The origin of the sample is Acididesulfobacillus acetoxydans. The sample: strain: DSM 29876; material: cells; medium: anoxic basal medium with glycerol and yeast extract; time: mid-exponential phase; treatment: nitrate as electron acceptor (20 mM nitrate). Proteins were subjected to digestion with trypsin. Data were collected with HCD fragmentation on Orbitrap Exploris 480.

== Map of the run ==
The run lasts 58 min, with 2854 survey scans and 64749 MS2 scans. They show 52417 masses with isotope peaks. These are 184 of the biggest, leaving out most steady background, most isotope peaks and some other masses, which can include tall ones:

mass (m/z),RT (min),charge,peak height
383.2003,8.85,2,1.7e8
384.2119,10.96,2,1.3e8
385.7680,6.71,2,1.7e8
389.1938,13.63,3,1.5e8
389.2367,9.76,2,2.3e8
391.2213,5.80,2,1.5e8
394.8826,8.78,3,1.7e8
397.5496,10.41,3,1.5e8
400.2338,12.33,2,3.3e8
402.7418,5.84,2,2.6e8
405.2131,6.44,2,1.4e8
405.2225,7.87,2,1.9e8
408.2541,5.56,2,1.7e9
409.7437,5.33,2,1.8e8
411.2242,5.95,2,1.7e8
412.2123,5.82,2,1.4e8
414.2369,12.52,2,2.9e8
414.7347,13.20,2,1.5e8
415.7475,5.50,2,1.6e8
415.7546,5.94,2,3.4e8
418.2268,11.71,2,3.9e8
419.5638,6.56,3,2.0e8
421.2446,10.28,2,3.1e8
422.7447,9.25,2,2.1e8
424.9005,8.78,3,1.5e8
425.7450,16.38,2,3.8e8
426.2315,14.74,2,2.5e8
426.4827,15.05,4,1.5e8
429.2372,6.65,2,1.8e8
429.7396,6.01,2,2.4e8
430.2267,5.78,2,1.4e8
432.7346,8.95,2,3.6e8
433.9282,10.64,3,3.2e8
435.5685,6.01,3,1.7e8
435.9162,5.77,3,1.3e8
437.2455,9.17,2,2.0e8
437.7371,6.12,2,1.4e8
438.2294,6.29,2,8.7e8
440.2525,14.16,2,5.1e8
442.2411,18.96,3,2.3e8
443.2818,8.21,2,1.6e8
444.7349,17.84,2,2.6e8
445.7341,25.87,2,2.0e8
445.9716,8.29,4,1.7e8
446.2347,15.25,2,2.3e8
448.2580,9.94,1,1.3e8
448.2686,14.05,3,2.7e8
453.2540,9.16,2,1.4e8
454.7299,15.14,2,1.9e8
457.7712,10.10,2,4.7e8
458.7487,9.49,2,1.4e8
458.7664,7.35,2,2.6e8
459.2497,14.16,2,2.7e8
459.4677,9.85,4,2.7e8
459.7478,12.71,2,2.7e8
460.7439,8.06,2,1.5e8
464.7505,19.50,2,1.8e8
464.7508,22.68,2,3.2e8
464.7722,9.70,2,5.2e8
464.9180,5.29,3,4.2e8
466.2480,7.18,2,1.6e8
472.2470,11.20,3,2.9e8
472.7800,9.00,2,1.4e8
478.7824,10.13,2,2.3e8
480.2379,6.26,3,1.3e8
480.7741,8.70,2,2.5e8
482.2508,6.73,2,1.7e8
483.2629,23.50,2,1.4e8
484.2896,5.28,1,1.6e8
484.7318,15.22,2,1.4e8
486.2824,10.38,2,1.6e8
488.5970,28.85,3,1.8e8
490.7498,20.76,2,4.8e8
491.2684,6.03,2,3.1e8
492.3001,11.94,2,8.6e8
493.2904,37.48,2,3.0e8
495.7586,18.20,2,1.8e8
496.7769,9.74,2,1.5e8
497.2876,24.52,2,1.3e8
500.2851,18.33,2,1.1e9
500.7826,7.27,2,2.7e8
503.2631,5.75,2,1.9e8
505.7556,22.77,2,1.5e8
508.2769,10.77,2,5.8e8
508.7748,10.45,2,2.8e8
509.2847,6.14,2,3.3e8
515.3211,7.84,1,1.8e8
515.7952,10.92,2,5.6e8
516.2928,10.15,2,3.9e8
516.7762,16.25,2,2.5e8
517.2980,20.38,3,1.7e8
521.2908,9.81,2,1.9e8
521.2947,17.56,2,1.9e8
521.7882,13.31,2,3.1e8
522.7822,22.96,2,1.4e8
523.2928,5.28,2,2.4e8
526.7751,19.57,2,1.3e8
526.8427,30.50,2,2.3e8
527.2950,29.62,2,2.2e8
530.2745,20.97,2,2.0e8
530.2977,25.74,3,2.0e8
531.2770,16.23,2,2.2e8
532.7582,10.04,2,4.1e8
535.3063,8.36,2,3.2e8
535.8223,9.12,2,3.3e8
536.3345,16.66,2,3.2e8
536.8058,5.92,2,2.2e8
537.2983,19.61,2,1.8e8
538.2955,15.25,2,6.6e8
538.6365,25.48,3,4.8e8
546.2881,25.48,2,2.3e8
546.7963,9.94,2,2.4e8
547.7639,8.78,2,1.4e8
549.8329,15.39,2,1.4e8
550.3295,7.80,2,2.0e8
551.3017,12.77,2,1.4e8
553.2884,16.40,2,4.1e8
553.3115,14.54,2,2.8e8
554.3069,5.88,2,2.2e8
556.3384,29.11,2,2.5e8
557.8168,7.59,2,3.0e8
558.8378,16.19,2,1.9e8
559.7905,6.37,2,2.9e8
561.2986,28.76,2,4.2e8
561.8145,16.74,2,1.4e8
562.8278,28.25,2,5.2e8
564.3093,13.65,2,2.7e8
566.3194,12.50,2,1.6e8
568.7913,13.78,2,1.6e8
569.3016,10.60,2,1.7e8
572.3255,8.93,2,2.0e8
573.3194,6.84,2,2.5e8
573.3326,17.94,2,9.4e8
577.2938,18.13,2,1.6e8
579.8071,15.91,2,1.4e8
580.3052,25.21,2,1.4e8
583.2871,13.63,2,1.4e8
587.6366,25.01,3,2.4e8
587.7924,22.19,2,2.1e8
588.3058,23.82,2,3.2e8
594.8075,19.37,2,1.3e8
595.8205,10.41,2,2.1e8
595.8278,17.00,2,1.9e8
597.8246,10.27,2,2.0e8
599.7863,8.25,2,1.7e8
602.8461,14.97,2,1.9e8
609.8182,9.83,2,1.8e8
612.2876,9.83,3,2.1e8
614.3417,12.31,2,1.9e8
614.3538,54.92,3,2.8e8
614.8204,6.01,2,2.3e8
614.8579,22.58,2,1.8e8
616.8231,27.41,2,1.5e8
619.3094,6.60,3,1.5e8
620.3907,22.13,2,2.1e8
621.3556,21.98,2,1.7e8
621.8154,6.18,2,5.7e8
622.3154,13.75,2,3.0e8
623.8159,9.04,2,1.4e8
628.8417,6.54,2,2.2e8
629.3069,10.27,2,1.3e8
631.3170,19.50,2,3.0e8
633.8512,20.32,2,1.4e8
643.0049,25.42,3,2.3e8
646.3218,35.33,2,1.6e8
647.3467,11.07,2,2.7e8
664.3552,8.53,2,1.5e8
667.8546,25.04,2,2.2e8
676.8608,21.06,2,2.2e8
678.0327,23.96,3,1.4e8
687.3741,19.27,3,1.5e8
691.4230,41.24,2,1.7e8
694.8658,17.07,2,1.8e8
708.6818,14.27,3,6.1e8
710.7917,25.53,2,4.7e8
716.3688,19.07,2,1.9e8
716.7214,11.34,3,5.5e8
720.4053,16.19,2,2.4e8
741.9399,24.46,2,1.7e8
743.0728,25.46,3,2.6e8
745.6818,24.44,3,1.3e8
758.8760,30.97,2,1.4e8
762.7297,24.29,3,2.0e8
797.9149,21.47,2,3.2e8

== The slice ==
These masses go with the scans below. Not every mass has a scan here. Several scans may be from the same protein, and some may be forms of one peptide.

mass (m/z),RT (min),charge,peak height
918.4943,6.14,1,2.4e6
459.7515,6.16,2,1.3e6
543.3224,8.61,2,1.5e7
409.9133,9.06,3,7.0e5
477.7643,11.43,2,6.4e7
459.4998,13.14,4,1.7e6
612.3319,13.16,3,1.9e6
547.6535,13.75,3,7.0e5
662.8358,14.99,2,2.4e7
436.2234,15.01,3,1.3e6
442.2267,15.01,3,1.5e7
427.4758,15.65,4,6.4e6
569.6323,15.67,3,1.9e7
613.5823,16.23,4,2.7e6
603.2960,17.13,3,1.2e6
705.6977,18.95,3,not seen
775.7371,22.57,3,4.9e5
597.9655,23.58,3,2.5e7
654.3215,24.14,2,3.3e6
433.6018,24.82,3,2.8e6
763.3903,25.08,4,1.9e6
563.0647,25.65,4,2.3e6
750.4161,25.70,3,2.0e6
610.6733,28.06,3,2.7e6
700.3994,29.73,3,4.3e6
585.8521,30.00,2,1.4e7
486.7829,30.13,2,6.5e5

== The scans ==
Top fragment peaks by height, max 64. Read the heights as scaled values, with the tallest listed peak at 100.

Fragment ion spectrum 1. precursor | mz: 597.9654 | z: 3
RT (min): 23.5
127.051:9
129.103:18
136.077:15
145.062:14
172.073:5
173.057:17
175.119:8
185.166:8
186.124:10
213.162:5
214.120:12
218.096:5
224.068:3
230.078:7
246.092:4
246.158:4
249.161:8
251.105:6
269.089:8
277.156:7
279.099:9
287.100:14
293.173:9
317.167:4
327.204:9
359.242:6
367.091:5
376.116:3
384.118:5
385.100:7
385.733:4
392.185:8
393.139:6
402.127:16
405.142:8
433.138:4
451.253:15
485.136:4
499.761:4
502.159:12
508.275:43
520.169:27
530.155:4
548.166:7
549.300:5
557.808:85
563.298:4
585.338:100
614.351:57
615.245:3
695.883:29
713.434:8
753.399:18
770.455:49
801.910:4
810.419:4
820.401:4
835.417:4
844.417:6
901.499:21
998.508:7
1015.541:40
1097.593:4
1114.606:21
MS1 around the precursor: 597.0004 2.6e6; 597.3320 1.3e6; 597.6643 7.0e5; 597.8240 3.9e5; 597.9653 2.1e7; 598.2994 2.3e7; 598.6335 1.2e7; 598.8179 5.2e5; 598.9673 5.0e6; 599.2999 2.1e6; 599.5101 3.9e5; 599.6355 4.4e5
Identified fragments:
y1 +R: 175.119
y2 +A: 246.158
y3 +I: 359.242
y5 +PE: 585.338
y5++: 293.173
y6 +K: 713.434
y7 +G: 770.455
y7++: 385.733
y8 +M: 901.499
y8++: 451.253
y9 +N: 1015.541
y9++: 508.275
y10 +V: 1114.606
y10++: 557.808
y11++ +I: 614.351
y12++ +Y: 695.883
y13++ +D: 753.399
y14++ +N: 810.419
b2 +DG: 173.057
b3 +N: 287.100
b4 +D: 402.127
y9-NH3: 998.508
y9-NH3++: 499.761
y10-NH3++: 549.300
y14-NH3++: 801.910
b3-H2O: 269.089
b4-H2O: 384.118
b4-NH3: 385.100
b5-NH3: 548.166
a2: 145.062
GN internal: 172.073
IV-CO internal: 185.166
GK internal: 186.124
IV internal: 213.162
VN internal: 214.120
NM-CO internal: 218.096
ND internal: 230.078
NM internal: 246.092
YI-CO internal: 249.161
DY-CO internal: 251.105
YI internal: 277.156
DY internal: 279.099
MGK internal: 317.167
IVN internal: 327.204
DYI internal: 392.185
Imm-Y: 136.077
Peptide: DGNDYIVNMGKPEIAR
Estimated confidence: 99%
Runners-up: n/a

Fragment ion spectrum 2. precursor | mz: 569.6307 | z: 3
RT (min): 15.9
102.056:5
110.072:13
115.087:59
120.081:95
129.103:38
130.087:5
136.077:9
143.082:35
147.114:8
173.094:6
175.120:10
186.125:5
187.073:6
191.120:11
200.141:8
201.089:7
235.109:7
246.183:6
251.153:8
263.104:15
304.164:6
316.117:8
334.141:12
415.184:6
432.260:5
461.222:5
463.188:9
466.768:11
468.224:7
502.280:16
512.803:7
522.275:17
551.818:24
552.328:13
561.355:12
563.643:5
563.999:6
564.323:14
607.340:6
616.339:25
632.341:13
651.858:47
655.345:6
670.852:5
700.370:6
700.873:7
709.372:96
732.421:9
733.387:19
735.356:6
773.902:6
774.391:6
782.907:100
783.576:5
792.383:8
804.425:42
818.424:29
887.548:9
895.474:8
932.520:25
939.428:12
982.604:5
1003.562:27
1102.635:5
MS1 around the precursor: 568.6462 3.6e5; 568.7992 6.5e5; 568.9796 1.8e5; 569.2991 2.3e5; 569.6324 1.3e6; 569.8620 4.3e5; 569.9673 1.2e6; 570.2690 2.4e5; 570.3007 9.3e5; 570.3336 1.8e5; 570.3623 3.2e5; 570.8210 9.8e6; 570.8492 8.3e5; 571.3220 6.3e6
Identified fragments:
y1 +R: 175.120
y2 +E: 304.164
y3 +K: 432.260
y5 +AE: 632.341
y6 +T: 733.387
y7 +A: 804.425
y8 +K: 932.520
y8++: 466.768
y9 +A: 1003.562
y9++: 502.280
y10 +V: 1102.635
y10++: 551.818
y11++ +E: 616.339
y12++ +A: 651.858
y13++ +D: 709.372
y14++ +F: 782.907
y14+++: 522.275
y15++ +A: 818.424
b2 +AA: 143.082
y11-H2O++: 607.340
y13-H2O++: 700.370
y14-H2O++: 773.902
y14-NH3++: 774.391
a2: 115.087
AT internal: 173.094
DA internal: 187.073
AK internal: 200.141
AE internal: 201.089
FD-CO internal: 235.109
FD internal: 263.104
DAE internal: 316.117
AFD internal: 334.141
DAEV internal: 415.184
FDAE internal: 463.188
Imm-E: 102.056
Imm-F: 120.081
y13-H2O++ iso1: 700.873
Peptide: AAFDAEVAKATAEKER
Estimated confidence: 99%
Runners-up: n/a

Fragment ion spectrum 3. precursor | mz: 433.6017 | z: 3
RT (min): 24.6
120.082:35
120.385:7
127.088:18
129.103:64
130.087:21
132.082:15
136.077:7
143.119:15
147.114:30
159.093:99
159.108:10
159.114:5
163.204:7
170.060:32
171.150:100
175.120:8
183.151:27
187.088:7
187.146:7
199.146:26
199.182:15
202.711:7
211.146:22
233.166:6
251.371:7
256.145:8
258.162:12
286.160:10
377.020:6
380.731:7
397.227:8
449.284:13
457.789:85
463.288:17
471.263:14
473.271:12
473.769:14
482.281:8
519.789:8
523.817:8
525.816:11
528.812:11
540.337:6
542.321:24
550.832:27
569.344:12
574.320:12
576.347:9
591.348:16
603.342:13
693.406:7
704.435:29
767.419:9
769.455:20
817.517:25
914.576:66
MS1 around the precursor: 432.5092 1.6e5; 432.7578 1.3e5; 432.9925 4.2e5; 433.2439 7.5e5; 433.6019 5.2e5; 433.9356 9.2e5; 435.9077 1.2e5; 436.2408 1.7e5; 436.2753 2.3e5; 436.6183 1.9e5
Identified fragments:
y1 +K: 147.114
y4 +TSK: 463.288
y5 +Q: 591.348
y6 +I: 704.435
y7 +L: 817.517
y8 +P: 914.576
y8++: 457.789
y9++ +W: 550.832
b2 +VV: 199.146
b4 +WP: 482.281
y1-H2O: 129.103
y1-NH3: 130.087
y5-NH3: 574.320
y8-NH3++: 449.284
y9-NH3++: 542.321
a2: 171.150
PL-CO internal: 183.151
PL internal: 211.146
WPL internal: 397.227
Imm-W: 159.093
Peptide: VVWPLIQTSKK
Estimated confidence: 99%
Runners-up: n/a

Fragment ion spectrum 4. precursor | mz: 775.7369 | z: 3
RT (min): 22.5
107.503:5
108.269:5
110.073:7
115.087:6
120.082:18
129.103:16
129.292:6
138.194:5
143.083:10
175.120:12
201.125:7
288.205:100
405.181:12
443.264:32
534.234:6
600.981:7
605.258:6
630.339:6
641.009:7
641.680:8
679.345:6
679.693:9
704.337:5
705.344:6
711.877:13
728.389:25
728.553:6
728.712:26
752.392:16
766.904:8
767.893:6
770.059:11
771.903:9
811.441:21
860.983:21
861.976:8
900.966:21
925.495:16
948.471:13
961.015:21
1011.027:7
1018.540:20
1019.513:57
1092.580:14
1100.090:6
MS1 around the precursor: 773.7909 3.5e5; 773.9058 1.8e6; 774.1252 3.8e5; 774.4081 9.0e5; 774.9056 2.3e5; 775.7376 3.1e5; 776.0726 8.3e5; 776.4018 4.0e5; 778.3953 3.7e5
Relative to scan 2, this peptide measures about 618.32 Da heavier. The peaks in common include scan 2's b2 and y1. Shifted by that mass, divided by the ion's charge: that scan's y9++ to 811.441 (y14++ here), y10++ to 860.983 (y15++ here), y11++ to 925.495 (y16++ here), y12++ to 961.015 (y17++ here), y13++ to 1018.540 (y18++ here).
Identified fragments:
y1 +R: 175.120
y2 +I: 288.205
y12++: 711.877
y14++ +AK: 811.441
y15++ +V: 860.983
y16++ +E: 925.495
y17++ +A: 961.015
y18++ +D: 1018.540
b2 +AA: 143.083
b4 +FD: 405.181
b6 +AE: 605.258
b7 +V: 704.337
b19++: 1019.513
y13-H2O++: 766.904
a2: 115.087
prec-NH3+++: 770.059
Imm-F: 120.082
Peptide: AAFDAEVAKATAEKERAYDIR
Estimated confidence: 90%
Runners-up: n/a

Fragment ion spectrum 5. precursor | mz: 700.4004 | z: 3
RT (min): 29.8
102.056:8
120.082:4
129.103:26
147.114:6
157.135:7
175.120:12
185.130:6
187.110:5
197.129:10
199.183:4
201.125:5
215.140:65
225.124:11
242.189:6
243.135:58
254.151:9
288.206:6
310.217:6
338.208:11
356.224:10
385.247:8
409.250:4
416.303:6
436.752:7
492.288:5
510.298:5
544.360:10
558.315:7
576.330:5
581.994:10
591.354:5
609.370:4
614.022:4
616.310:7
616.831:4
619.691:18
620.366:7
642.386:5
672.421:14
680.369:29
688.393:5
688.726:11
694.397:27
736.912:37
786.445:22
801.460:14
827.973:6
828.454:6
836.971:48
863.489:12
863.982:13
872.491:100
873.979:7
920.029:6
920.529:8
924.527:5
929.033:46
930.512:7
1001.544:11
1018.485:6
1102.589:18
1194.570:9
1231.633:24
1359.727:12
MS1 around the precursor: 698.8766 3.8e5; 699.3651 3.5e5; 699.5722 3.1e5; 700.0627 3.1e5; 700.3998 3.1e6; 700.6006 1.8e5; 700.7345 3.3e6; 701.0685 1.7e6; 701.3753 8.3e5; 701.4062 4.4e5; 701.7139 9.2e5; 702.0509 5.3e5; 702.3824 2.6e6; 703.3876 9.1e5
Identified fragments:
y1 +R: 175.120
y2 +I: 288.206
y3 +K: 416.303
y4 +Q: 544.360
y5 +Q: 672.421
y6 +E: 801.460
y7 +A: 872.491
y7++: 436.752
y8 +E: 1001.544
y9 +T: 1102.589
y10 +E: 1231.633
y11 +K: 1359.727
y11++: 680.369
y12++ +L: 736.912
y13++ +V: 786.445
y14++ +T: 836.971
y15+++ +A: 581.994
y16++ +I: 929.033
y16+++: 619.691
b2 +EL: 243.135
b3 +I: 356.224
y14-H2O++: 827.973
y14-NH3++: 828.454
y15-H2O++: 863.489
y15-NH3++: 863.982
y16-H2O++: 920.029
y16-NH3++: 920.529
b2-H2O: 225.124
b3-H2O: 338.208
b4-H2O: 409.250
b5-H2O: 510.298
b6-H2O: 609.370
a1: 102.056
a2: 215.140
prec-H2O+++: 694.397
IA-CO internal: 157.135
IA internal: 185.130
TV internal: 201.125
LK internal: 242.189
IATV internal: 385.247
Peptide: ELIATVLKETEAEQQKIR
Estimated confidence: 99%
Runners-up: n/a

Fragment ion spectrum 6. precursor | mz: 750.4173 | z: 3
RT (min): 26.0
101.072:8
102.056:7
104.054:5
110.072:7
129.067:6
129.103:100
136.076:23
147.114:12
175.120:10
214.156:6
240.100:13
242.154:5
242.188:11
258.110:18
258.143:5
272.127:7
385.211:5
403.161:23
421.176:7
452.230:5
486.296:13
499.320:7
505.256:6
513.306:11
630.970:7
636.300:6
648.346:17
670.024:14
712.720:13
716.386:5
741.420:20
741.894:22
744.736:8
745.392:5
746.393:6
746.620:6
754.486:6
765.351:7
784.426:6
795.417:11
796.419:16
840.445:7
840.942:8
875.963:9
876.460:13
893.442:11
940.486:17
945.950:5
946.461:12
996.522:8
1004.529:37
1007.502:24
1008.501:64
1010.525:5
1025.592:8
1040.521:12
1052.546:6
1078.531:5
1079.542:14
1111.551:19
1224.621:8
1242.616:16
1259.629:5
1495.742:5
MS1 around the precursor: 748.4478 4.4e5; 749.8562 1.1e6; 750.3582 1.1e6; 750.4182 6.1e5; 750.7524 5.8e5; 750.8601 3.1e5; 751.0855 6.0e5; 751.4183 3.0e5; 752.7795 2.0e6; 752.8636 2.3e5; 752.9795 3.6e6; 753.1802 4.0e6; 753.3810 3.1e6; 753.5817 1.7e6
Identified fragments:
y1 +K: 147.114
y5: 636.300
y6 +E: 765.351
y7 +K: 893.442
y8 +F: 1040.521
y9 +A: 1111.551
y10 +I: 1224.621
y11++ +A: 648.346
y13 +AE: 1495.742
y15++ +AI: 840.445
y16++ +A: 875.963
y17++ +E: 940.486
y18++ +K: 1004.529
y18+++: 670.024
y19+++ +K: 712.720
b2 +IK: 242.188
b4 +KE: 499.320
b7 +AAI: 754.486
b10 +AEA: 1025.592
b10++: 513.306
y1-H2O: 129.103
y2-NH3: 258.143
y14-NH3++: 796.419
prec-NH3+++: 744.736
EAA internal: 272.127
EAAI internal: 385.211
Imm-Q: 101.072
Imm-E: 102.056
Imm-M: 104.054
y15++ iso1: 840.942
y16++ iso1: 876.460
Peptide: IKKEAAIAEAIAFKETEMQK
Estimated confidence: 99%
Runners-up: n/a
Further peaks fit a co-eluting peptide: EQYAPDFPVGYGR (2+), giving y1 175.120, b2 258.110, b3 421.176, y4 452.230, y7 795.417, y9 1007.502, y10 1078.531

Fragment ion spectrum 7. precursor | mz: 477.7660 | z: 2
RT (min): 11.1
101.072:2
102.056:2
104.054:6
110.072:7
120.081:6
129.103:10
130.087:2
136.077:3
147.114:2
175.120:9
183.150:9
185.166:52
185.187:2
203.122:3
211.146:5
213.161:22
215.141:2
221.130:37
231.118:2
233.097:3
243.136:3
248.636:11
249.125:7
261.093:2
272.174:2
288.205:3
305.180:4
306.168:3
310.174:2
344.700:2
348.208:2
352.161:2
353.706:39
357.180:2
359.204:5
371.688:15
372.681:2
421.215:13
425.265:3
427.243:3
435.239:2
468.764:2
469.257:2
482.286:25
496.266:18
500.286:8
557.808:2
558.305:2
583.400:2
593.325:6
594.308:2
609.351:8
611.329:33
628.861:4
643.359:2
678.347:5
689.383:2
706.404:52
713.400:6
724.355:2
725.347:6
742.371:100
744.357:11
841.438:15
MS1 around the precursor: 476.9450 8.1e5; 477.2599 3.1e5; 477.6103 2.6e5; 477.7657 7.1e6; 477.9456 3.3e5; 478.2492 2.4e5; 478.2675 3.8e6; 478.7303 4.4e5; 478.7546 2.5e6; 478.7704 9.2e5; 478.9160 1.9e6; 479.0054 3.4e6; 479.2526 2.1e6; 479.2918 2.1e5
Identified fragments:
y1 +R: 175.120
y2 +L: 288.205
y3 +H: 425.265
y4 +G: 482.286
y5 +E: 611.329
y5++: 306.168
y6 +M: 742.371
y6++: 371.688
y7 +V: 841.438
b2 +LV: 213.161
y5-NH3: 594.308
y6-H2O: 724.355
y6-NH3: 725.347
a2: 185.166
prec-H2O++: 468.764
prec-NH3++: 469.257
VM-CO internal: 203.122
VM internal: 231.118
ME-CO internal: 233.097
ME internal: 261.093
Imm-E: 102.056
Imm-M: 104.054
Imm-H: 110.072
Peptide: LVMEGHLR
Estimated confidence: 99%
Runners-up: n/a
Further peaks fit a co-eluting peptide: TFPLHSPR (2+), giving b2 249.125, y2 272.174, y3 359.204, y4 496.266, y5 609.351, y6 706.404

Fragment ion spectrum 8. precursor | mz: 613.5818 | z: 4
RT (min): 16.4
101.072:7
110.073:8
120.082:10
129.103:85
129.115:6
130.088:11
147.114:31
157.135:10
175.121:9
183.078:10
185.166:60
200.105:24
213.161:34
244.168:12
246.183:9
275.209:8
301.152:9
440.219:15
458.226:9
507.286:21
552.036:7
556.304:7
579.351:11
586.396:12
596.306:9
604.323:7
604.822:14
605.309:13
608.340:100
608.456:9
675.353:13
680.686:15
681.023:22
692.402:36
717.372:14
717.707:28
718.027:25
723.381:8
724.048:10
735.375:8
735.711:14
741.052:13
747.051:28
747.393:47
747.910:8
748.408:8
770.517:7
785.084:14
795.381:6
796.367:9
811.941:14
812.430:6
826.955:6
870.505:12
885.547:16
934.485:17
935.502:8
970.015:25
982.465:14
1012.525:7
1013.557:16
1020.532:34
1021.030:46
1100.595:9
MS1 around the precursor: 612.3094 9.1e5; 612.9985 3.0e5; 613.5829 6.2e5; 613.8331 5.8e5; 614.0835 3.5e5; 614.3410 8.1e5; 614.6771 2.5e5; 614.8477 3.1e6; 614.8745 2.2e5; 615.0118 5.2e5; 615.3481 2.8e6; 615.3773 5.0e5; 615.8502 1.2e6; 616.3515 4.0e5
Identified fragments:
y1 +K: 147.114
y2 +K: 275.209
y6: 748.408
y16++: 934.485
y17++ +A: 970.015
y18++ +T: 1020.532
y18+++: 680.686
y19+++ +Q: 723.381
y20+++ +A: 747.051
b2 +VL: 213.161
y1-H2O: 129.103
y1-NH3: 130.088
a2: 185.166
AQT internal: 301.152
Imm-Q: 101.072
Imm-F: 120.082
y18+++ iso1: 681.023
y20+++ iso1: 747.393
y18++ iso1: 1021.030
Peptide: VLAQTASEAKQAEFTKDMNLKK
Estimated confidence: 90%
Runners-up: n/a

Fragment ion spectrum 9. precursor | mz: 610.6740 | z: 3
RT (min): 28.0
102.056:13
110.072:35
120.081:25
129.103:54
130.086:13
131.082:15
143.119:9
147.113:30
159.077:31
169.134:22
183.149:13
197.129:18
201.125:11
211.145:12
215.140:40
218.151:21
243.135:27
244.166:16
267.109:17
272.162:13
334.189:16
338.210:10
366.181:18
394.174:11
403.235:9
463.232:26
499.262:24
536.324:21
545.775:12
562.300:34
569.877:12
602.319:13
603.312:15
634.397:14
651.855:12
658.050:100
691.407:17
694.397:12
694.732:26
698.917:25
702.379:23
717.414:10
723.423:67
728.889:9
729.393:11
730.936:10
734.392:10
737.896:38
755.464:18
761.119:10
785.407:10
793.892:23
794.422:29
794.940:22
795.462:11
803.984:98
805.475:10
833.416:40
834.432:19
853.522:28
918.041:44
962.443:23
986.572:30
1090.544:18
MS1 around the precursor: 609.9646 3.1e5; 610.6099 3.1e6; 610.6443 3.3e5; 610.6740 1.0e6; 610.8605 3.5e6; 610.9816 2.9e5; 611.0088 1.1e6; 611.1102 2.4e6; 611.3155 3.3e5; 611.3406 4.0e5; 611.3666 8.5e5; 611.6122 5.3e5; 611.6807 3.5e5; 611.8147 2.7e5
Compared with scan 5, the neutral mass is about 269.18 Da lighter. Recurring here: scan 5's b2. Moved by the same mass: that scan's y5 to 403.235 (y3 here), y7 to 603.312 (y5 here), y9 to 833.416 (y7 here), y10 to 962.443 (y8 here), y11 to 1090.544 (y9 here).
Identified fragments:
y1 +K: 147.113
y3 +QQ: 403.235
y5 +AE: 603.312
y7 +TE: 833.416
y8 +E: 962.443
y9 +K: 1090.544
y9++: 545.775
y10++ +L: 602.319
y11++ +V: 651.855
y12++ +T: 702.379
y13++ +A: 737.896
b2 +EL: 243.135
y1-H2O: 129.103
y1-NH3: 130.086
y13-H2O++: 728.889
y13-NH3++: 729.393
b3-H2O: 338.210
a1: 102.056
a2: 215.140
ATV internal: 272.162
Peptide: ELIATVLKETEAEQQK
Estimated confidence: 99%
Runners-up: n/a

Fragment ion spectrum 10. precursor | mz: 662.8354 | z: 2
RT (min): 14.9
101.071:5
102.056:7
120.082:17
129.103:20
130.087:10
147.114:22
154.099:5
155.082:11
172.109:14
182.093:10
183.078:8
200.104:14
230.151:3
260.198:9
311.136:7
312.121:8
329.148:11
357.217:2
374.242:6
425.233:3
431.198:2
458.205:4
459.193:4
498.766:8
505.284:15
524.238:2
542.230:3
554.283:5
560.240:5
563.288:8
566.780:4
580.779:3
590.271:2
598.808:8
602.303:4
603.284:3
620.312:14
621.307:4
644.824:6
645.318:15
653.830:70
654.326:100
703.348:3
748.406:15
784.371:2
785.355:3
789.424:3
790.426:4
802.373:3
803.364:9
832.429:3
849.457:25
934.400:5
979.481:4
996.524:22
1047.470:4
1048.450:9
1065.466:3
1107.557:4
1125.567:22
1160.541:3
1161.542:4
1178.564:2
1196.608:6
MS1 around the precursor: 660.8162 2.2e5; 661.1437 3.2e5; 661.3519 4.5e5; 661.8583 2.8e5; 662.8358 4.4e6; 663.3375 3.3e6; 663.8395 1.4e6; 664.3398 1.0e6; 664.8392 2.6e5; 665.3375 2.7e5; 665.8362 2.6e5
Identified fragments:
y1 +K: 147.114
y2 +L: 260.198
y3 +N: 374.242
y4 +M: 505.284
y5 +D: 620.312
y6 +K: 748.406
y7 +T: 849.457
y7++: 425.233
y8 +F: 996.524
y8++: 498.766
y9 +E: 1125.567
y9++: 563.288
y10 +A: 1196.608
y10++: 598.808
b2 +QA: 200.104
b3 +E: 329.148
b9: 1065.466
b10 +L: 1178.564
y1-H2O: 129.103
y1-NH3: 130.087
y3-NH3: 357.217
y5-H2O: 602.303
y5-NH3: 603.284
y7-NH3: 832.429
y9-H2O: 1107.557
y9-H2O++: 554.283
b2-H2O: 182.093
b2-NH3: 183.078
b3-H2O: 311.136
b3-NH3: 312.121
b4-H2O: 458.205
b4-NH3: 459.193
b5-NH3: 560.240
b7-H2O: 802.373
b7-NH3: 803.364
b8-NH3: 934.400
b9-H2O: 1047.470
b9-NH3: 1048.450
b9-H2O++: 524.238
b10-H2O: 1160.541
b10-NH3: 1161.542
b10-H2O++: 580.779
a1: 101.071
a2: 172.109
prec-H2O++: 653.830
prec-NH3++: 654.326
TK internal: 230.151
Imm-E: 102.056
Imm-F: 120.082
Peptide: QAEFTKDMNLK
Estimated confidence: 99%
Runners-up: n/a

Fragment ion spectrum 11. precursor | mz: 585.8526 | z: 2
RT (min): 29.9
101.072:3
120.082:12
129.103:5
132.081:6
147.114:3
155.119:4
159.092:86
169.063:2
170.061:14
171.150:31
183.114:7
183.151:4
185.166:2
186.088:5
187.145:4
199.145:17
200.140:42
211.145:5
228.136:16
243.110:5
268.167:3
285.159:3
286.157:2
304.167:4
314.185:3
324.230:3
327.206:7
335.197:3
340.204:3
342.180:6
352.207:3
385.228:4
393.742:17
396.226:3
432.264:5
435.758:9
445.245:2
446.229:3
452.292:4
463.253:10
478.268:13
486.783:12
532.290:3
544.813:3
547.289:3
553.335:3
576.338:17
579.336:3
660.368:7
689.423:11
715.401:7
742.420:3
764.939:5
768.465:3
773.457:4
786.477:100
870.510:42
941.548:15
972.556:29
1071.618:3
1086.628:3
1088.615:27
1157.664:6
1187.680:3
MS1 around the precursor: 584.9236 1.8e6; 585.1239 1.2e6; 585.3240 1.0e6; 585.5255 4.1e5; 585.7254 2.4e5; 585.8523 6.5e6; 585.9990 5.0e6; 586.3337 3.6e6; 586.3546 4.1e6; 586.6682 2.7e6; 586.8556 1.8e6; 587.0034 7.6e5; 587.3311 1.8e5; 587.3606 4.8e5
Relative to scan 3, this peptide measures about 128.09 Da lighter. The peaks in common include scan 3's b2 and y1. Moved by the same mass: scan 3's y4 to 335.197 (y3 here), y5 to 463.253 (y4 here), y6 to 576.338 (y5 here), y7 to 689.423 (y6 here), y8 to 786.477 (y7 here).
Identified fragments:
y1 +K: 147.114
y3 +TS: 335.197
y4 +Q: 463.253
y5 +I: 576.338
y6 +L: 689.423
y7 +P: 786.477
y7++: 393.742
y8 +W: 972.556
y8++: 486.783
y9 +V: 1071.618
b2 +VV: 199.145
b3 +W: 385.228
y1-H2O: 129.103
y4-H2O: 445.245
y4-NH3: 446.229
y7-H2O: 768.465
y8-NH3++: 478.268
a2: 171.150
PL-CO internal: 183.151
PL internal: 211.145
VW internal: 286.157
PLI internal: 324.230
PLIQ internal: 452.292
PLIQT internal: 553.335
Imm-Q: 101.072
Imm-W: 159.092
Peptide: VVWPLIQTSK
Estimated confidence: 99%
Runners-up: n/a
Further peaks fit a co-eluting peptide: NLVGQGVFAPLIDREK (3+), giving b2 228.136, b3 327.206, y4 547.289, y5 660.368, y6 773.457, y7 870.510, y8 941.548, y9 1088.615, y10 1187.680

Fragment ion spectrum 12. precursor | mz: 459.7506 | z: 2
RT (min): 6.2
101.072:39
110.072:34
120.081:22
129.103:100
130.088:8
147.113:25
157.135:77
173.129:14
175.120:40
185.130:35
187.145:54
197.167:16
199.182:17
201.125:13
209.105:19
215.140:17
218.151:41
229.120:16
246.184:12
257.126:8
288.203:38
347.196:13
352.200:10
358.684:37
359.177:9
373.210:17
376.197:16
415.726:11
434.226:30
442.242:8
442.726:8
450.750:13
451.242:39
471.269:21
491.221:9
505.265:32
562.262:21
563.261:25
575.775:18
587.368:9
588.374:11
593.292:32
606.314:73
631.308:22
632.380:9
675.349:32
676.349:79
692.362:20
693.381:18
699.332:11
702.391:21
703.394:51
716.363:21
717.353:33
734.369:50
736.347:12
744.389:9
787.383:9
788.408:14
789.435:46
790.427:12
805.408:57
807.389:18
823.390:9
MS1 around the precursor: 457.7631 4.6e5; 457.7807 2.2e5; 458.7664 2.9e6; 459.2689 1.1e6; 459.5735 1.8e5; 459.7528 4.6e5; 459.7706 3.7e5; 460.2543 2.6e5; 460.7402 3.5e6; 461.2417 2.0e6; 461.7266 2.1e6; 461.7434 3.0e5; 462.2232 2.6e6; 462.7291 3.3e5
Identified fragments:
y1 +K: 147.113
y2 +A: 218.151
y3 +E: 347.196
y4 +S: 434.226
y5 +A: 505.265
y6 +T: 606.314
y7 +Q: 734.369
y8 +A: 805.408
b2 +LA: 185.130
y1-H2O: 129.103
y1-NH3: 130.088
y2-NH3: 201.125
y4-NH3++: 209.105
y7-H2O: 716.363
y7-H2O++: 358.684
y7-NH3++: 359.177
a2: 157.135
prec-H2O++: 450.750
prec-NH3++: 451.242
Imm-Q: 101.072
Peptide: LAQTASEAK
Estimated confidence: 99%
Runners-up: n/a

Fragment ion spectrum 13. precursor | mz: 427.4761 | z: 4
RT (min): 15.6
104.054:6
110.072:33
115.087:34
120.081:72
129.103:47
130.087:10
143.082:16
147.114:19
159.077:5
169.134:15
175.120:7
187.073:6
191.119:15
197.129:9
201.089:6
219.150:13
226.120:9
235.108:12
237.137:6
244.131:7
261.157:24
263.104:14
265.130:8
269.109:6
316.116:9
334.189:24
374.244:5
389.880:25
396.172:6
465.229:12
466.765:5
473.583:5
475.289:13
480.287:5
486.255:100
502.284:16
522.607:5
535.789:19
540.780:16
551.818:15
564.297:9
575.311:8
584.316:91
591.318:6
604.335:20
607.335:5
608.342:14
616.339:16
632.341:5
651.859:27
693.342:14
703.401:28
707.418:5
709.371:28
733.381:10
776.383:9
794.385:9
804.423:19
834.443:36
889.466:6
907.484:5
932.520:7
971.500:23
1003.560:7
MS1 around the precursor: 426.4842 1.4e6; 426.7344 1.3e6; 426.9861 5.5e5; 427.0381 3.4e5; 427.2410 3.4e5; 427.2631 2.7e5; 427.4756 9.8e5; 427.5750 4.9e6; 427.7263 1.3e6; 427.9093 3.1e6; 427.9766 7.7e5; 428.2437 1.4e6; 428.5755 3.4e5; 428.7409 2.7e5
Same neutral mass as scan 2, in a different charge state and at about the same time. The peaks in common include that scan's y8, y8++, y9, y9++, y10++, y11++, y12++ and y13++.
Identified fragments:
y1 +R: 175.120
y5: 632.341
y6 +T: 733.381
y7 +A: 804.423
y8 +K: 932.520
y8++: 466.765
y9 +A: 1003.560
y9++: 502.284
y10++ +V: 551.818
y11++ +E: 616.339
y12++ +A: 651.859
y13++ +D: 709.371
b2 +AA: 143.082
y11-H2O++: 607.335
a2: 115.087
ATA-H2O internal: 226.120
ATA internal: 244.131
DAE internal: 316.116
Imm-F: 120.081
Peptide: AAFDAEVAKATAEKER
Estimated confidence: 99%
Runners-up: n/a
Further peaks fit a co-eluting peptide: IPVHMVETINK (3+), giving y1 147.114, y2 261.157, y3 374.244, y4 475.289, y5 604.335, y6 703.401, y7 834.443, y8 971.500

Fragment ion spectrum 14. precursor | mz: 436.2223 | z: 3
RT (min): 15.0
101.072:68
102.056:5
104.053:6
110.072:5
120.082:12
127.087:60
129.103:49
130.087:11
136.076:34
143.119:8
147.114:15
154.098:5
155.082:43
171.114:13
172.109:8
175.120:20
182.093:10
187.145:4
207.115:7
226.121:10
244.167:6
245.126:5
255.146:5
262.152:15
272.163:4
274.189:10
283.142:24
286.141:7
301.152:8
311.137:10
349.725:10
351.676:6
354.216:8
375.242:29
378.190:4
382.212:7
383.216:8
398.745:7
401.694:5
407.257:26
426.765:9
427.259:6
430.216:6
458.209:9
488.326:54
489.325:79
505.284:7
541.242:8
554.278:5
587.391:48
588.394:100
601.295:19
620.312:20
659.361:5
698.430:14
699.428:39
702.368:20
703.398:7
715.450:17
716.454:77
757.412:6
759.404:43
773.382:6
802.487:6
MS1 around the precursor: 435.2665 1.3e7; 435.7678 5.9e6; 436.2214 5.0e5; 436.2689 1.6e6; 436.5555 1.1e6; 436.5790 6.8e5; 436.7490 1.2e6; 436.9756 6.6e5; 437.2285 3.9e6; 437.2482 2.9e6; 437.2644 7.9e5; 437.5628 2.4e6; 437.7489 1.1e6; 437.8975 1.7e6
Against scan 10, the neutral mass is about 18.01 Da lighter. Shared peaks include that scan's y1, y4 and y5. Shifted by that mass, divided by the ion's charge: scan 10's y9++ to 554.278.
Identified fragments:
y1 +K: 147.114
y4 +MNL: 505.284
y5 +D: 620.312
y9++: 554.278
b7++: 401.694
y1-H2O: 129.103
y1-NH3: 130.087
b2-H2O: 182.093
b3-H2O: 311.137
b4-H2O: 458.209
b5-H2O: 541.242
a1: 101.072
a2: 172.109
a3: 301.152
prec-H2O+++: 430.216
Imm-E: 102.056
Imm-M: 104.053
Imm-F: 120.082
Peptide: QAEFT(-18.01)KDMNLK
Estimated confidence: 50%
Runners-up: QAE(-18.01)FTKDMNLK (20%)
Too few site-determining ions to place the modification firmly.

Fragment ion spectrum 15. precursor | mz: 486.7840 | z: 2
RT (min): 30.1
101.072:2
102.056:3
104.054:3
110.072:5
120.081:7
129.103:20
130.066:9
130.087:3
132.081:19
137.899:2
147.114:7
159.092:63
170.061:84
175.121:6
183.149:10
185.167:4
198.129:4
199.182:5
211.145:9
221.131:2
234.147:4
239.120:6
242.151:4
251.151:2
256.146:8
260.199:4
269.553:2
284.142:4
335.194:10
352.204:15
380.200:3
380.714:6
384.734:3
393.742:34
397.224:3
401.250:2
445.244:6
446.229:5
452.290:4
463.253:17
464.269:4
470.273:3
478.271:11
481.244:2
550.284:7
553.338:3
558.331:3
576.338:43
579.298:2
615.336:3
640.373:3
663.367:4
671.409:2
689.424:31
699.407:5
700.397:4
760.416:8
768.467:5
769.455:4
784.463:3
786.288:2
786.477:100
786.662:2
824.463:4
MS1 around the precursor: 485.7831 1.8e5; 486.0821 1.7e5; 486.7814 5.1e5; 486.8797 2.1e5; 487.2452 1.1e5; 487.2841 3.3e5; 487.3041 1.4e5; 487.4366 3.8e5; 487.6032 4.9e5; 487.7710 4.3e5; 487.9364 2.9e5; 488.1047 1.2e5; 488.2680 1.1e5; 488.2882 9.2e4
Compared with scan 11, the neutral mass is about 198.14 Da lighter. The peaks in common include scan 11's y1, y3, y4, y5, y6, y7 and y7++.
Identified fragments:
y1 +K: 147.114
y2 +S: 234.147
y3 +T: 335.194
y4 +Q: 463.253
y5 +I: 576.338
y6 +L: 689.424
y7 +P: 786.477
y7++: 393.742
b2 +WP: 284.142
b3 +L: 397.224
y1-H2O: 129.103
y1-NH3: 130.087
y4-H2O: 445.244
y4-NH3: 446.229
y5-H2O: 558.331
y6-H2O: 671.409
y7-H2O: 768.467
y7-NH3: 769.455
y7-H2O++: 384.734
a2: 256.146
prec-NH3++: 478.271
PL-CO internal: 183.149
PL internal: 211.145
IQ internal: 242.151
PLIQ internal: 452.290
PLIQT internal: 553.338
PLIQTS internal: 640.373
Imm-Q: 101.072
Imm-W: 159.092
Peptide: WPLIQTSK
Estimated confidence: 99%
Runners-up: n/a

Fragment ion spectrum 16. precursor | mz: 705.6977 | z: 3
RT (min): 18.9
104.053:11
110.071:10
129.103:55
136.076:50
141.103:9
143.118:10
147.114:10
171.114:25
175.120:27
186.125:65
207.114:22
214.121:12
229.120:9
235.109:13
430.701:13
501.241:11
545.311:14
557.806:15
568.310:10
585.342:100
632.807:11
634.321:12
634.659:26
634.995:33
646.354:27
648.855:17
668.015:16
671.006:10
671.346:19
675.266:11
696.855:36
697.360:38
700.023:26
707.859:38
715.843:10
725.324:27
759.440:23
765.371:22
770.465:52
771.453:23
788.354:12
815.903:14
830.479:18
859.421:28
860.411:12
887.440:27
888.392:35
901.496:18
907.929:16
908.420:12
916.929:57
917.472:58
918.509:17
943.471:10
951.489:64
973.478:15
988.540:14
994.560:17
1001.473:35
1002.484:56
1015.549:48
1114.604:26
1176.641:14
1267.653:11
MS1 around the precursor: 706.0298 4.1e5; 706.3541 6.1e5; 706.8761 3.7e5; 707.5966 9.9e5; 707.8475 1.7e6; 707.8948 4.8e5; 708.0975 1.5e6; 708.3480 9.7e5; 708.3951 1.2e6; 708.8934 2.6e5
Identified fragments:
y1 +R: 175.120
y5: 585.342
y7 +GK: 770.465
y8 +M: 901.496
y9 +N: 1015.549
y10 +V: 1114.604
y10++: 557.806
y16++: 887.440
y17++ +K: 951.489
y17+++: 634.659
b2 +NV: 214.121
b7: 725.324
b8 +Y: 888.392
b9 +I: 1001.473
b9++: 501.241
y5-NH3: 568.310
a2: 186.125
a9: 973.478
prec-NH3+++: 700.023
Imm-M: 104.053
Imm-Y: 136.076
y17+++ iso1: 634.995
Peptide: NVKD(-18.01)GNDYIVNMGKPEIAR
Estimated confidence: 45%
Runners-up: NVKDGND(-18.01)YIVNMGKPEIAR (40%)
Too few site-determining ions to place the modification firmly.

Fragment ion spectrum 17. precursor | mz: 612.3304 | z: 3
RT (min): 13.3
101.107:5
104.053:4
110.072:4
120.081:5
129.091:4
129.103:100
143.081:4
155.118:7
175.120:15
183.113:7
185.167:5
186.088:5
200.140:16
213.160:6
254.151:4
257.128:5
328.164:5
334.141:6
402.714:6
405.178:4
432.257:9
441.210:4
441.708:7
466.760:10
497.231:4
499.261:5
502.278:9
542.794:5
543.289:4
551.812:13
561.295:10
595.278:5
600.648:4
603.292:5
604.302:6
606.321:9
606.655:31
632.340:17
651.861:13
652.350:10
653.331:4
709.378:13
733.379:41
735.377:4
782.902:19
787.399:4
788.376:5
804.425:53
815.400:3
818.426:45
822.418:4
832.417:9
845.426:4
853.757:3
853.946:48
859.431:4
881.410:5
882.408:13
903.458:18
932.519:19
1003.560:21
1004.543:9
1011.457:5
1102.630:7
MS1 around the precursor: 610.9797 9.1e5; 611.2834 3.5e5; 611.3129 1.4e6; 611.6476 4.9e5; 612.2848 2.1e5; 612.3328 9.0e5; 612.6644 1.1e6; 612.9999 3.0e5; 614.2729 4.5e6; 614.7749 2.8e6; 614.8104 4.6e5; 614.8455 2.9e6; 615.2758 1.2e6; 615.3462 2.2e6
Against scan 13, this peptide measures about 128.09 Da heavier. Shared peaks include scan 13's y7, y8, y8++, y9, y9++, y10++, y12++ and y13++.
Identified fragments:
y1 +R: 175.120
y3 +KE: 432.257
y4 +E: 561.295
y5 +A: 632.340
y6 +T: 733.379
y7 +A: 804.425
y7++: 402.714
y8 +K: 932.519
y8++: 466.760
y9 +A: 1003.560
y9++: 502.278
y10 +V: 1102.630
y10++: 551.812
y12++ +AE: 651.861
y13++ +D: 709.378
y14++ +F: 782.902
y15++ +A: 818.426
y16++ +A: 853.946
b2 +KA: 200.140
b6: 604.302
b8 +EV: 832.417
b9 +A: 903.458
y4-H2O: 543.289
y7-NH3: 787.399
y16-NH3++: 845.426
b2-NH3: 183.113
b3-NH3: 254.151
b8-NH3: 815.400
b11-H2O++: 542.794
b16-NH3++: 822.418
a1: 101.107
prec-H2O+++: 606.321
prec-NH3+++: 606.655
AA internal: 143.081
AFD internal: 334.141
AAFD internal: 405.178
Imm-F: 120.081
Peptide: KAAFDAEVAKATAEKER
Estimated confidence: 99%
Runners-up: n/a

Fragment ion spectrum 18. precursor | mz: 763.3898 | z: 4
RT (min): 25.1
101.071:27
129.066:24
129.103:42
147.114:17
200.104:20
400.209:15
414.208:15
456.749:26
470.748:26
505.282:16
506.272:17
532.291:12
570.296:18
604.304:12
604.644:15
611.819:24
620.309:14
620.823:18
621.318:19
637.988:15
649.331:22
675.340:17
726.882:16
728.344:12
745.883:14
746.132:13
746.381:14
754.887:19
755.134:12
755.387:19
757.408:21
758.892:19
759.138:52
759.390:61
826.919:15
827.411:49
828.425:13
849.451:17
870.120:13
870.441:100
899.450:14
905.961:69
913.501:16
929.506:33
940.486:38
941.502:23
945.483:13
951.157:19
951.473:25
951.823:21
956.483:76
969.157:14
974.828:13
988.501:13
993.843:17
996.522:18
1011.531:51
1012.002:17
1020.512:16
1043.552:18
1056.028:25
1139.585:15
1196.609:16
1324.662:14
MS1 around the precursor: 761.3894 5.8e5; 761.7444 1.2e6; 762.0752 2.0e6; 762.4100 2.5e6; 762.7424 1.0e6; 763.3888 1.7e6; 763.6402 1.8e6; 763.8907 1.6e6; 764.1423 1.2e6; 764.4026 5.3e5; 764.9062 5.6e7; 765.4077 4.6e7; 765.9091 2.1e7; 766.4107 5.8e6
Relative to scan 10, this peptide measures about 1725.87 Da heavier. Shared peaks include that scan's y1, y4, y5, y7, y8 and y10.
Identified fragments:
y1 +K: 147.114
y4 +MNL: 505.282
y5 +D: 620.309
y7 +TK: 849.451
y8 +F: 996.522
y10 +AE: 1196.609
y11 +Q: 1324.662
y12++ +K: 726.882
y14++ +EA: 826.919
y15++ +S: 870.441
y16++ +A: 905.961
y16+++: 604.304
y17++ +T: 956.483
y17+++: 637.988
y18++ +Q: 1020.512
y19++ +A: 1056.028
y23+++: 870.120
y25+++ +DQ: 951.157
y26+++ +A: 974.828
y27+++ +G: 993.843
b2 +AG: 129.066
b3 +A: 200.104
b7: 728.344
b8 +V: 827.411
b8++: 414.208
b9 +L: 940.486
b9++: 470.748
b10 +A: 1011.531
b10++: 506.272
b11 +Q: 1139.585
b11++: 570.296
b12++ +T: 620.823
y1-H2O: 129.103
y18-NH3++: 1012.002
b12-H2O++: 611.819
a2: 101.071
prec-H2O++++: 758.892
prec-NH3++++: 759.138
y16+++ iso1: 604.644
b12++ iso1: 621.318
prec-NH3++++ iso1: 759.390
Peptide: AGADQERVLAQTASEAKQAEFTKDMNLK
Estimated confidence: 99%
Runners-up: n/a

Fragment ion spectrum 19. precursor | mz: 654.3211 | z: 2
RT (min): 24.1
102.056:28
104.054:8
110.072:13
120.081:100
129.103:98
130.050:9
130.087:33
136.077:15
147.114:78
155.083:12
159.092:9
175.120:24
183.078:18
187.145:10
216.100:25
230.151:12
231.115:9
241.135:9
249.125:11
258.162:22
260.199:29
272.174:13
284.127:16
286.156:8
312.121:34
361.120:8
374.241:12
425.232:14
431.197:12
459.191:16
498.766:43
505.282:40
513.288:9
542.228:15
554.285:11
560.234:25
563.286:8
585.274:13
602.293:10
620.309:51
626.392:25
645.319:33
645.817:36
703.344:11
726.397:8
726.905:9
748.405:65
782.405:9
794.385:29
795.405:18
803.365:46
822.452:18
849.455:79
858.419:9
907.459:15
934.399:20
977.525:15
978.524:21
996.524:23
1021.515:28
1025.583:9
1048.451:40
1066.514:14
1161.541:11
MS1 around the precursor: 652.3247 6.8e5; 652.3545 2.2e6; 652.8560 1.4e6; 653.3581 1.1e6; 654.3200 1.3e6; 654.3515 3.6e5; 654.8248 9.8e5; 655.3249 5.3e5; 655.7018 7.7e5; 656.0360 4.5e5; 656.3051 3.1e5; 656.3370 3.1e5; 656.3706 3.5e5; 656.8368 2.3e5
Compared with scan 10, this peptide measures about 17.03 Da lighter. Shared peaks include scan 10's y4, y5, y6, y7, y7++, y8, y8++ and y9++. Shifted by that mass: scan 10's b2 to 183.078, b3 to 312.121, b9 to 1048.451, b10 to 1161.541.
Identified fragments:
y1 +K: 147.114
y2 +L: 260.199
y3 +N: 374.241
y4 +M: 505.282
y5 +D: 620.309
y6 +K: 748.405
y7 +T: 849.455
y7++: 425.232
y8 +F: 996.524
y8++: 498.766
y9++ +E: 563.286
b2 +(-17.03)-QA: 183.078
b3 +E: 312.121
b4 +F: 459.191
b5 +T: 560.234
b7 +KD: 803.365
b8 +M: 934.399
b9 +N: 1048.451
b10 +L: 1161.541
y1-H2O: 129.103
y1-NH3: 130.087
y5-H2O: 602.293
y8-H2O: 978.524
y9-H2O++: 554.285
b5-H2O: 542.228
a2: 155.083
a3: 284.127
a4: 431.197
prec-H2O++: 645.319
prec-NH3++: 645.817
TK internal: 230.151
FT-H2O internal: 231.115
FT internal: 249.125
DMN internal: 361.120
Imm-E: 102.056
Imm-M: 104.054
Imm-F: 120.081
Peptide: (-17.03)-QAEFTKDMNLK
Estimated confidence: 99%
Runners-up: n/a

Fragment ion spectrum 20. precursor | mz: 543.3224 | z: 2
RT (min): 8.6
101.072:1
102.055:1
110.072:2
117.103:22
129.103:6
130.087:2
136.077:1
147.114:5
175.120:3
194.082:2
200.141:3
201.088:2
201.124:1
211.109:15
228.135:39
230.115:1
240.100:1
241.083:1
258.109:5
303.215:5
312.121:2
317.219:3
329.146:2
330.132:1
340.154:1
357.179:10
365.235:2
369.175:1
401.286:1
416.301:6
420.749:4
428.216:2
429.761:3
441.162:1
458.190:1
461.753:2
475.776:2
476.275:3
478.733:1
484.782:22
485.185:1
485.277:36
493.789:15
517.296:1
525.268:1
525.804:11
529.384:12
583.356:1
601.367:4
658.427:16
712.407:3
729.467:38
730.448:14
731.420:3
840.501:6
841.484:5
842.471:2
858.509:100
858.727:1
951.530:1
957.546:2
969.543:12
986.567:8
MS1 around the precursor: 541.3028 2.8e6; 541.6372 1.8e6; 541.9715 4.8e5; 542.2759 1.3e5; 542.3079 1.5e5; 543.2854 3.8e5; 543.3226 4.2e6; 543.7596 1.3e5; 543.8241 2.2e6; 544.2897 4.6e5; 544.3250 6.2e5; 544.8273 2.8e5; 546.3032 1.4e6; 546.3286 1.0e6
Identified fragments:
y1 +K: 147.114
y2 +R: 303.215
y3 +I: 416.301
y4 +I: 529.384
y5 +E: 658.427
y6 +A: 729.467
y6++: 365.235
y7 +E: 858.509
y7++: 429.761
y8 +Q: 986.567
y8++: 493.789
b2 +VQ: 228.135
b3 +E: 357.179
b4 +A: 428.216
y1-H2O: 129.103
y1-NH3: 130.087
y7-H2O: 840.501
y7-NH3: 841.484
y7-H2O++: 420.749
y8-NH3: 969.543
y8-H2O++: 484.782
y8-NH3++: 485.277
b2-NH3: 211.109
b3-NH3: 340.154
b8-NH3++: 461.753
a2: 200.141
EA internal: 201.088
QE-CO internal: 230.115
QE-H2O internal: 240.100
QE internal: 258.109
EAE-H2O internal: 312.121
QEA internal: 329.146
EAE internal: 330.132
QEAE internal: 458.190
Imm-Q: 101.072
Imm-E: 102.055
Peptide: VQEAEIIRK
Estimated confidence: 99%
Runners-up: n/a

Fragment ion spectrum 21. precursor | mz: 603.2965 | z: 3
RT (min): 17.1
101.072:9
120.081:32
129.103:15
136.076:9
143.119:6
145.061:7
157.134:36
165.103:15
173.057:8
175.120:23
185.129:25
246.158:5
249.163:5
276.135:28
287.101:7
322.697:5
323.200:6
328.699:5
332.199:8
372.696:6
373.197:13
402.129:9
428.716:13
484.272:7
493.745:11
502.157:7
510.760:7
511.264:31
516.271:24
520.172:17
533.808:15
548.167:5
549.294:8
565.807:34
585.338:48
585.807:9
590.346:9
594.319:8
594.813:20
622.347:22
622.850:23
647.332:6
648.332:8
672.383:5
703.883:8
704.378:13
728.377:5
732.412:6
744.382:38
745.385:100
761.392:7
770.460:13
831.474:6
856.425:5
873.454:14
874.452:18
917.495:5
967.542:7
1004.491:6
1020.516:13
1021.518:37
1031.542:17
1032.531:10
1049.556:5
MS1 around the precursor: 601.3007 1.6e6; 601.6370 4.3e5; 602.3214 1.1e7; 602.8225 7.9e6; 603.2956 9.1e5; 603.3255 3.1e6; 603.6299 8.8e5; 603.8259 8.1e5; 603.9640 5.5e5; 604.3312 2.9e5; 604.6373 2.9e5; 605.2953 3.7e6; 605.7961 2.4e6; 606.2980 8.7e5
Compared with scan 1, this peptide measures about 15.99 Da heavier. Shared peaks include that scan's b2, b3, b4, y1, y2, y5 and y7. Moved by the same mass, divided by the ion's charge: that scan's y8 to 917.495, y9 to 1031.542, y9++ to 516.271, y10++ to 565.807, y11++ to 622.347.
Identified fragments:
y1 +R: 175.120
y2 +A: 246.158
y5 +PEI: 585.338
y7 +GK: 770.460
y8 +M(+15.99): 917.495
y9 +N: 1031.542
y9++: 516.271
y10++ +V: 565.807
y11++ +I: 622.347
y12++ +Y: 703.883
y13++ +D: 761.392
b2 +DG: 173.057
b3 +N: 287.101
b4 +D: 402.129
y9-CH4SO: 967.542
y9-CH4SO++: 484.272
y10-CH4SO++: 533.808
y11-CH4SO++: 590.346
b5-NH3: 548.167
a2: 145.061
Imm-Y: 136.076
y11++ iso1: 622.850
Peptide: DGNDYIVNM(+15.99)GKPEIAR
Estimated confidence: 99%
Runners-up: n/a

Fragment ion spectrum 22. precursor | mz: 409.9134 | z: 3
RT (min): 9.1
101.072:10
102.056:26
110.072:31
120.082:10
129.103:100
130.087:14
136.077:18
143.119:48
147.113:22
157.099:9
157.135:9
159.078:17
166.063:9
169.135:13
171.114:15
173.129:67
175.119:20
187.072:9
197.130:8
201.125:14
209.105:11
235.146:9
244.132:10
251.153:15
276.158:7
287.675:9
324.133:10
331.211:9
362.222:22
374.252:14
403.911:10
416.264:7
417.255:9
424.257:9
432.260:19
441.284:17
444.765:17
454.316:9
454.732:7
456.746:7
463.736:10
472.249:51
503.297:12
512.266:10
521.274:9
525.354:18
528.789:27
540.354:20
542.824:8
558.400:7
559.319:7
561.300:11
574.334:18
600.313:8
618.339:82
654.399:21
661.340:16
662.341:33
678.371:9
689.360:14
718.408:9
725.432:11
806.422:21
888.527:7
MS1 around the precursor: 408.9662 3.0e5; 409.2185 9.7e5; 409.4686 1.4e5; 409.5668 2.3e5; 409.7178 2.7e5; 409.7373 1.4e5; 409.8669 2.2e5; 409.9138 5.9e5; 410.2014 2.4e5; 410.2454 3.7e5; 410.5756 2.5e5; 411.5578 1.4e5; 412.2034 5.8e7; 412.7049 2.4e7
Identified fragments:
y1 +R: 175.119
y3 +KA: 374.252
y4 +E: 503.297
y5 +A: 574.334
y5++: 287.675
b4: 454.316
b5 +A: 525.354
b6 +E: 654.399
b7 +A: 725.432
prec-H2O+++: 403.911
Imm-E: 102.056
Peptide: IRALAEAEKAR
Estimated confidence: 90%
Runners-up: n/a

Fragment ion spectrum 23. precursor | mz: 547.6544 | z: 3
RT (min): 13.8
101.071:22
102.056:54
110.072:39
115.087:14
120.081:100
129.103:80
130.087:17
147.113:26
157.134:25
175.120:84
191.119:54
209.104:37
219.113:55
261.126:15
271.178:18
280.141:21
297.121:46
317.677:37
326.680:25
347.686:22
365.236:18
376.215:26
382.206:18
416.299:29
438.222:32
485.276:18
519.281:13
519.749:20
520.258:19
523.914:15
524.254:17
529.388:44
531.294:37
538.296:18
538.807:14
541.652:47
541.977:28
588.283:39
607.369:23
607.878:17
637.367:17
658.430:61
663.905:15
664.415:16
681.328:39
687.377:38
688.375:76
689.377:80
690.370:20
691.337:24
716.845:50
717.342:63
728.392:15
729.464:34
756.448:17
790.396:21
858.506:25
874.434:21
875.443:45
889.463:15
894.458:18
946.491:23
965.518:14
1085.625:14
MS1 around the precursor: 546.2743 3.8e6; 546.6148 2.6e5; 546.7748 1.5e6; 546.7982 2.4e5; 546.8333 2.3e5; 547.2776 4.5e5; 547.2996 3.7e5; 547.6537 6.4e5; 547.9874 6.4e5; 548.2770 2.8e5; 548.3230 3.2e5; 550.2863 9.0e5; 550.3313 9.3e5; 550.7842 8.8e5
Against scan 20, this peptide measures about 555.31 Da heavier. Shared peaks include scan 20's y1, y3, y4, y5, y6, y6++ and y7.
Identified fragments:
y1 +K: 147.113
y3 +IR: 416.299
y4 +I: 529.388
y5 +E: 658.430
y6 +A: 729.464
y6++: 365.236
y7 +E: 858.506
y9 +VQ: 1085.625
y10++ +K: 607.369
y11++ +I: 663.905
y13++ +GQ: 756.448
y1-H2O: 129.103
y1-NH3: 130.087
y8-NH3++: 485.276
b3-H2O: 297.121
b5-H2O: 538.296
b6-H2O: 637.367
a1: 102.056
prec-H2O+++: 541.652
prec-NH3+++: 541.977
Imm-Q: 101.071
Peptide: EGQIKVQEAEIIRK
Estimated confidence: 99%
Runners-up: n/a

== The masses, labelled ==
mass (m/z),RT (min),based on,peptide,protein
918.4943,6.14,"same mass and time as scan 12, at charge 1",LAQTASEAK,"Flotillin, C-terminal domain protein (A0A8S0WWC2)"
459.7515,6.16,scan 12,LAQTASEAK,"Flotillin, C-terminal domain protein (A0A8S0WWC2)"
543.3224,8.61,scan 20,VQEAEIIRK,"Flotillin, C-terminal domain protein (A0A8S0WWC2)"
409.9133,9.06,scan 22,IRALAEAEKAR,"Flotillin, C-terminal domain protein (A0A8S0WWC2)"
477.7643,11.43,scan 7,LVMEGHLR,"Flotillin, C-terminal domain protein (A0A8S0WWC2)"
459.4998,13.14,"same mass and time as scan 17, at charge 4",KAAFDAEVAKATAEKER,"Flotillin, C-terminal domain protein (A0A8S0WWC2)"
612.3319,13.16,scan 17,KAAFDAEVAKATAEKER,"Flotillin, C-terminal domain protein (A0A8S0WWC2)"
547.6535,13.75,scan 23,EGQIKVQEAEIIRK,"Flotillin, C-terminal domain protein (A0A8S0WWC2)"
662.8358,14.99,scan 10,QAEFTKDMNLK,"Flotillin, C-terminal domain protein (A0A8S0WWC2)"
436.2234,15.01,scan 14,QAEFT(-18.01)KDMNLK (uncertain),"Flotillin, C-terminal domain protein (A0A8S0WWC2), if the peptide is right"
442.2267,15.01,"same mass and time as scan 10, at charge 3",QAEFTKDMNLK,"Flotillin, C-terminal domain protein (A0A8S0WWC2)"
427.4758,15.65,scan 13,AAFDAEVAKATAEKER,"Flotillin, C-terminal domain protein (A0A8S0WWC2)"
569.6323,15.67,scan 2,AAFDAEVAKATAEKER,"Flotillin, C-terminal domain protein (A0A8S0WWC2)"
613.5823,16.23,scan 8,VLAQTASEAKQAEFTKDMNLKK,"Flotillin, C-terminal domain protein (A0A8S0WWC2)"
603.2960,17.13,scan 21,DGNDYIVNM(+15.99)GKPEIAR,"Flotillin, C-terminal domain protein (A0A8S0WWC2)"
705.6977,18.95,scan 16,NVKD(-18.01)GNDYIVNMGKPEIAR (site uncertain),"Flotillin, C-terminal domain protein (A0A8S0WWC2)"
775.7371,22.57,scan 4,AAFDAEVAKATAEKERAYDIR,"Flotillin, C-terminal domain protein (A0A8S0WWC2)"
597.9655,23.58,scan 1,DGNDYIVNMGKPEIAR,"Flotillin, C-terminal domain protein (A0A8S0WWC2)"
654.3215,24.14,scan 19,(-17.03)-QAEFTKDMNLK,"Flotillin, C-terminal domain protein (A0A8S0WWC2)"
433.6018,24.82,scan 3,VVWPLIQTSKK,"Flotillin, C-terminal domain protein (A0A8S0WWC2)"
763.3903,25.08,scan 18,AGADQERVLAQTASEAKQAEFTKDMNLK,"Flotillin, C-terminal domain protein (A0A8S0WWC2)"
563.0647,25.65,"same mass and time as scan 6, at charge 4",IKKEAAIAEAIAFKETEMQK,"Flotillin, C-terminal domain protein (A0A8S0WWC2)"
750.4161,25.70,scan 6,IKKEAAIAEAIAFKETEMQK,"Flotillin, C-terminal domain protein (A0A8S0WWC2)"
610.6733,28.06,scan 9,ELIATVLKETEAEQQK,"Flotillin, C-terminal domain protein (A0A8S0WWC2)"
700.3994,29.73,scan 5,ELIATVLKETEAEQQKIR,"Flotillin, C-terminal domain protein (A0A8S0WWC2)"
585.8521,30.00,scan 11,VVWPLIQTSK,"Flotillin, C-terminal domain protein (A0A8S0WWC2)"
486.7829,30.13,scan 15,WPLIQTSK,"Flotillin, C-terminal domain protein (A0A8S0WWC2)"

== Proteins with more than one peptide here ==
- Scans 1, 2, 3, 4, 5, 6, 7, 8, 9, 10, 11, 12, 13, 15, 16, 17, 18, 19, 20, 21, 22 and 23: 19 peptides of Flotillin, C-terminal domain protein (DEACI_0823, A0A8S0WWC2). These scans cover residues 54-64, 126-133, 177-215, 227-276, 297-310 and 313-339 of its 504 residues. Scan 14 may belong here too.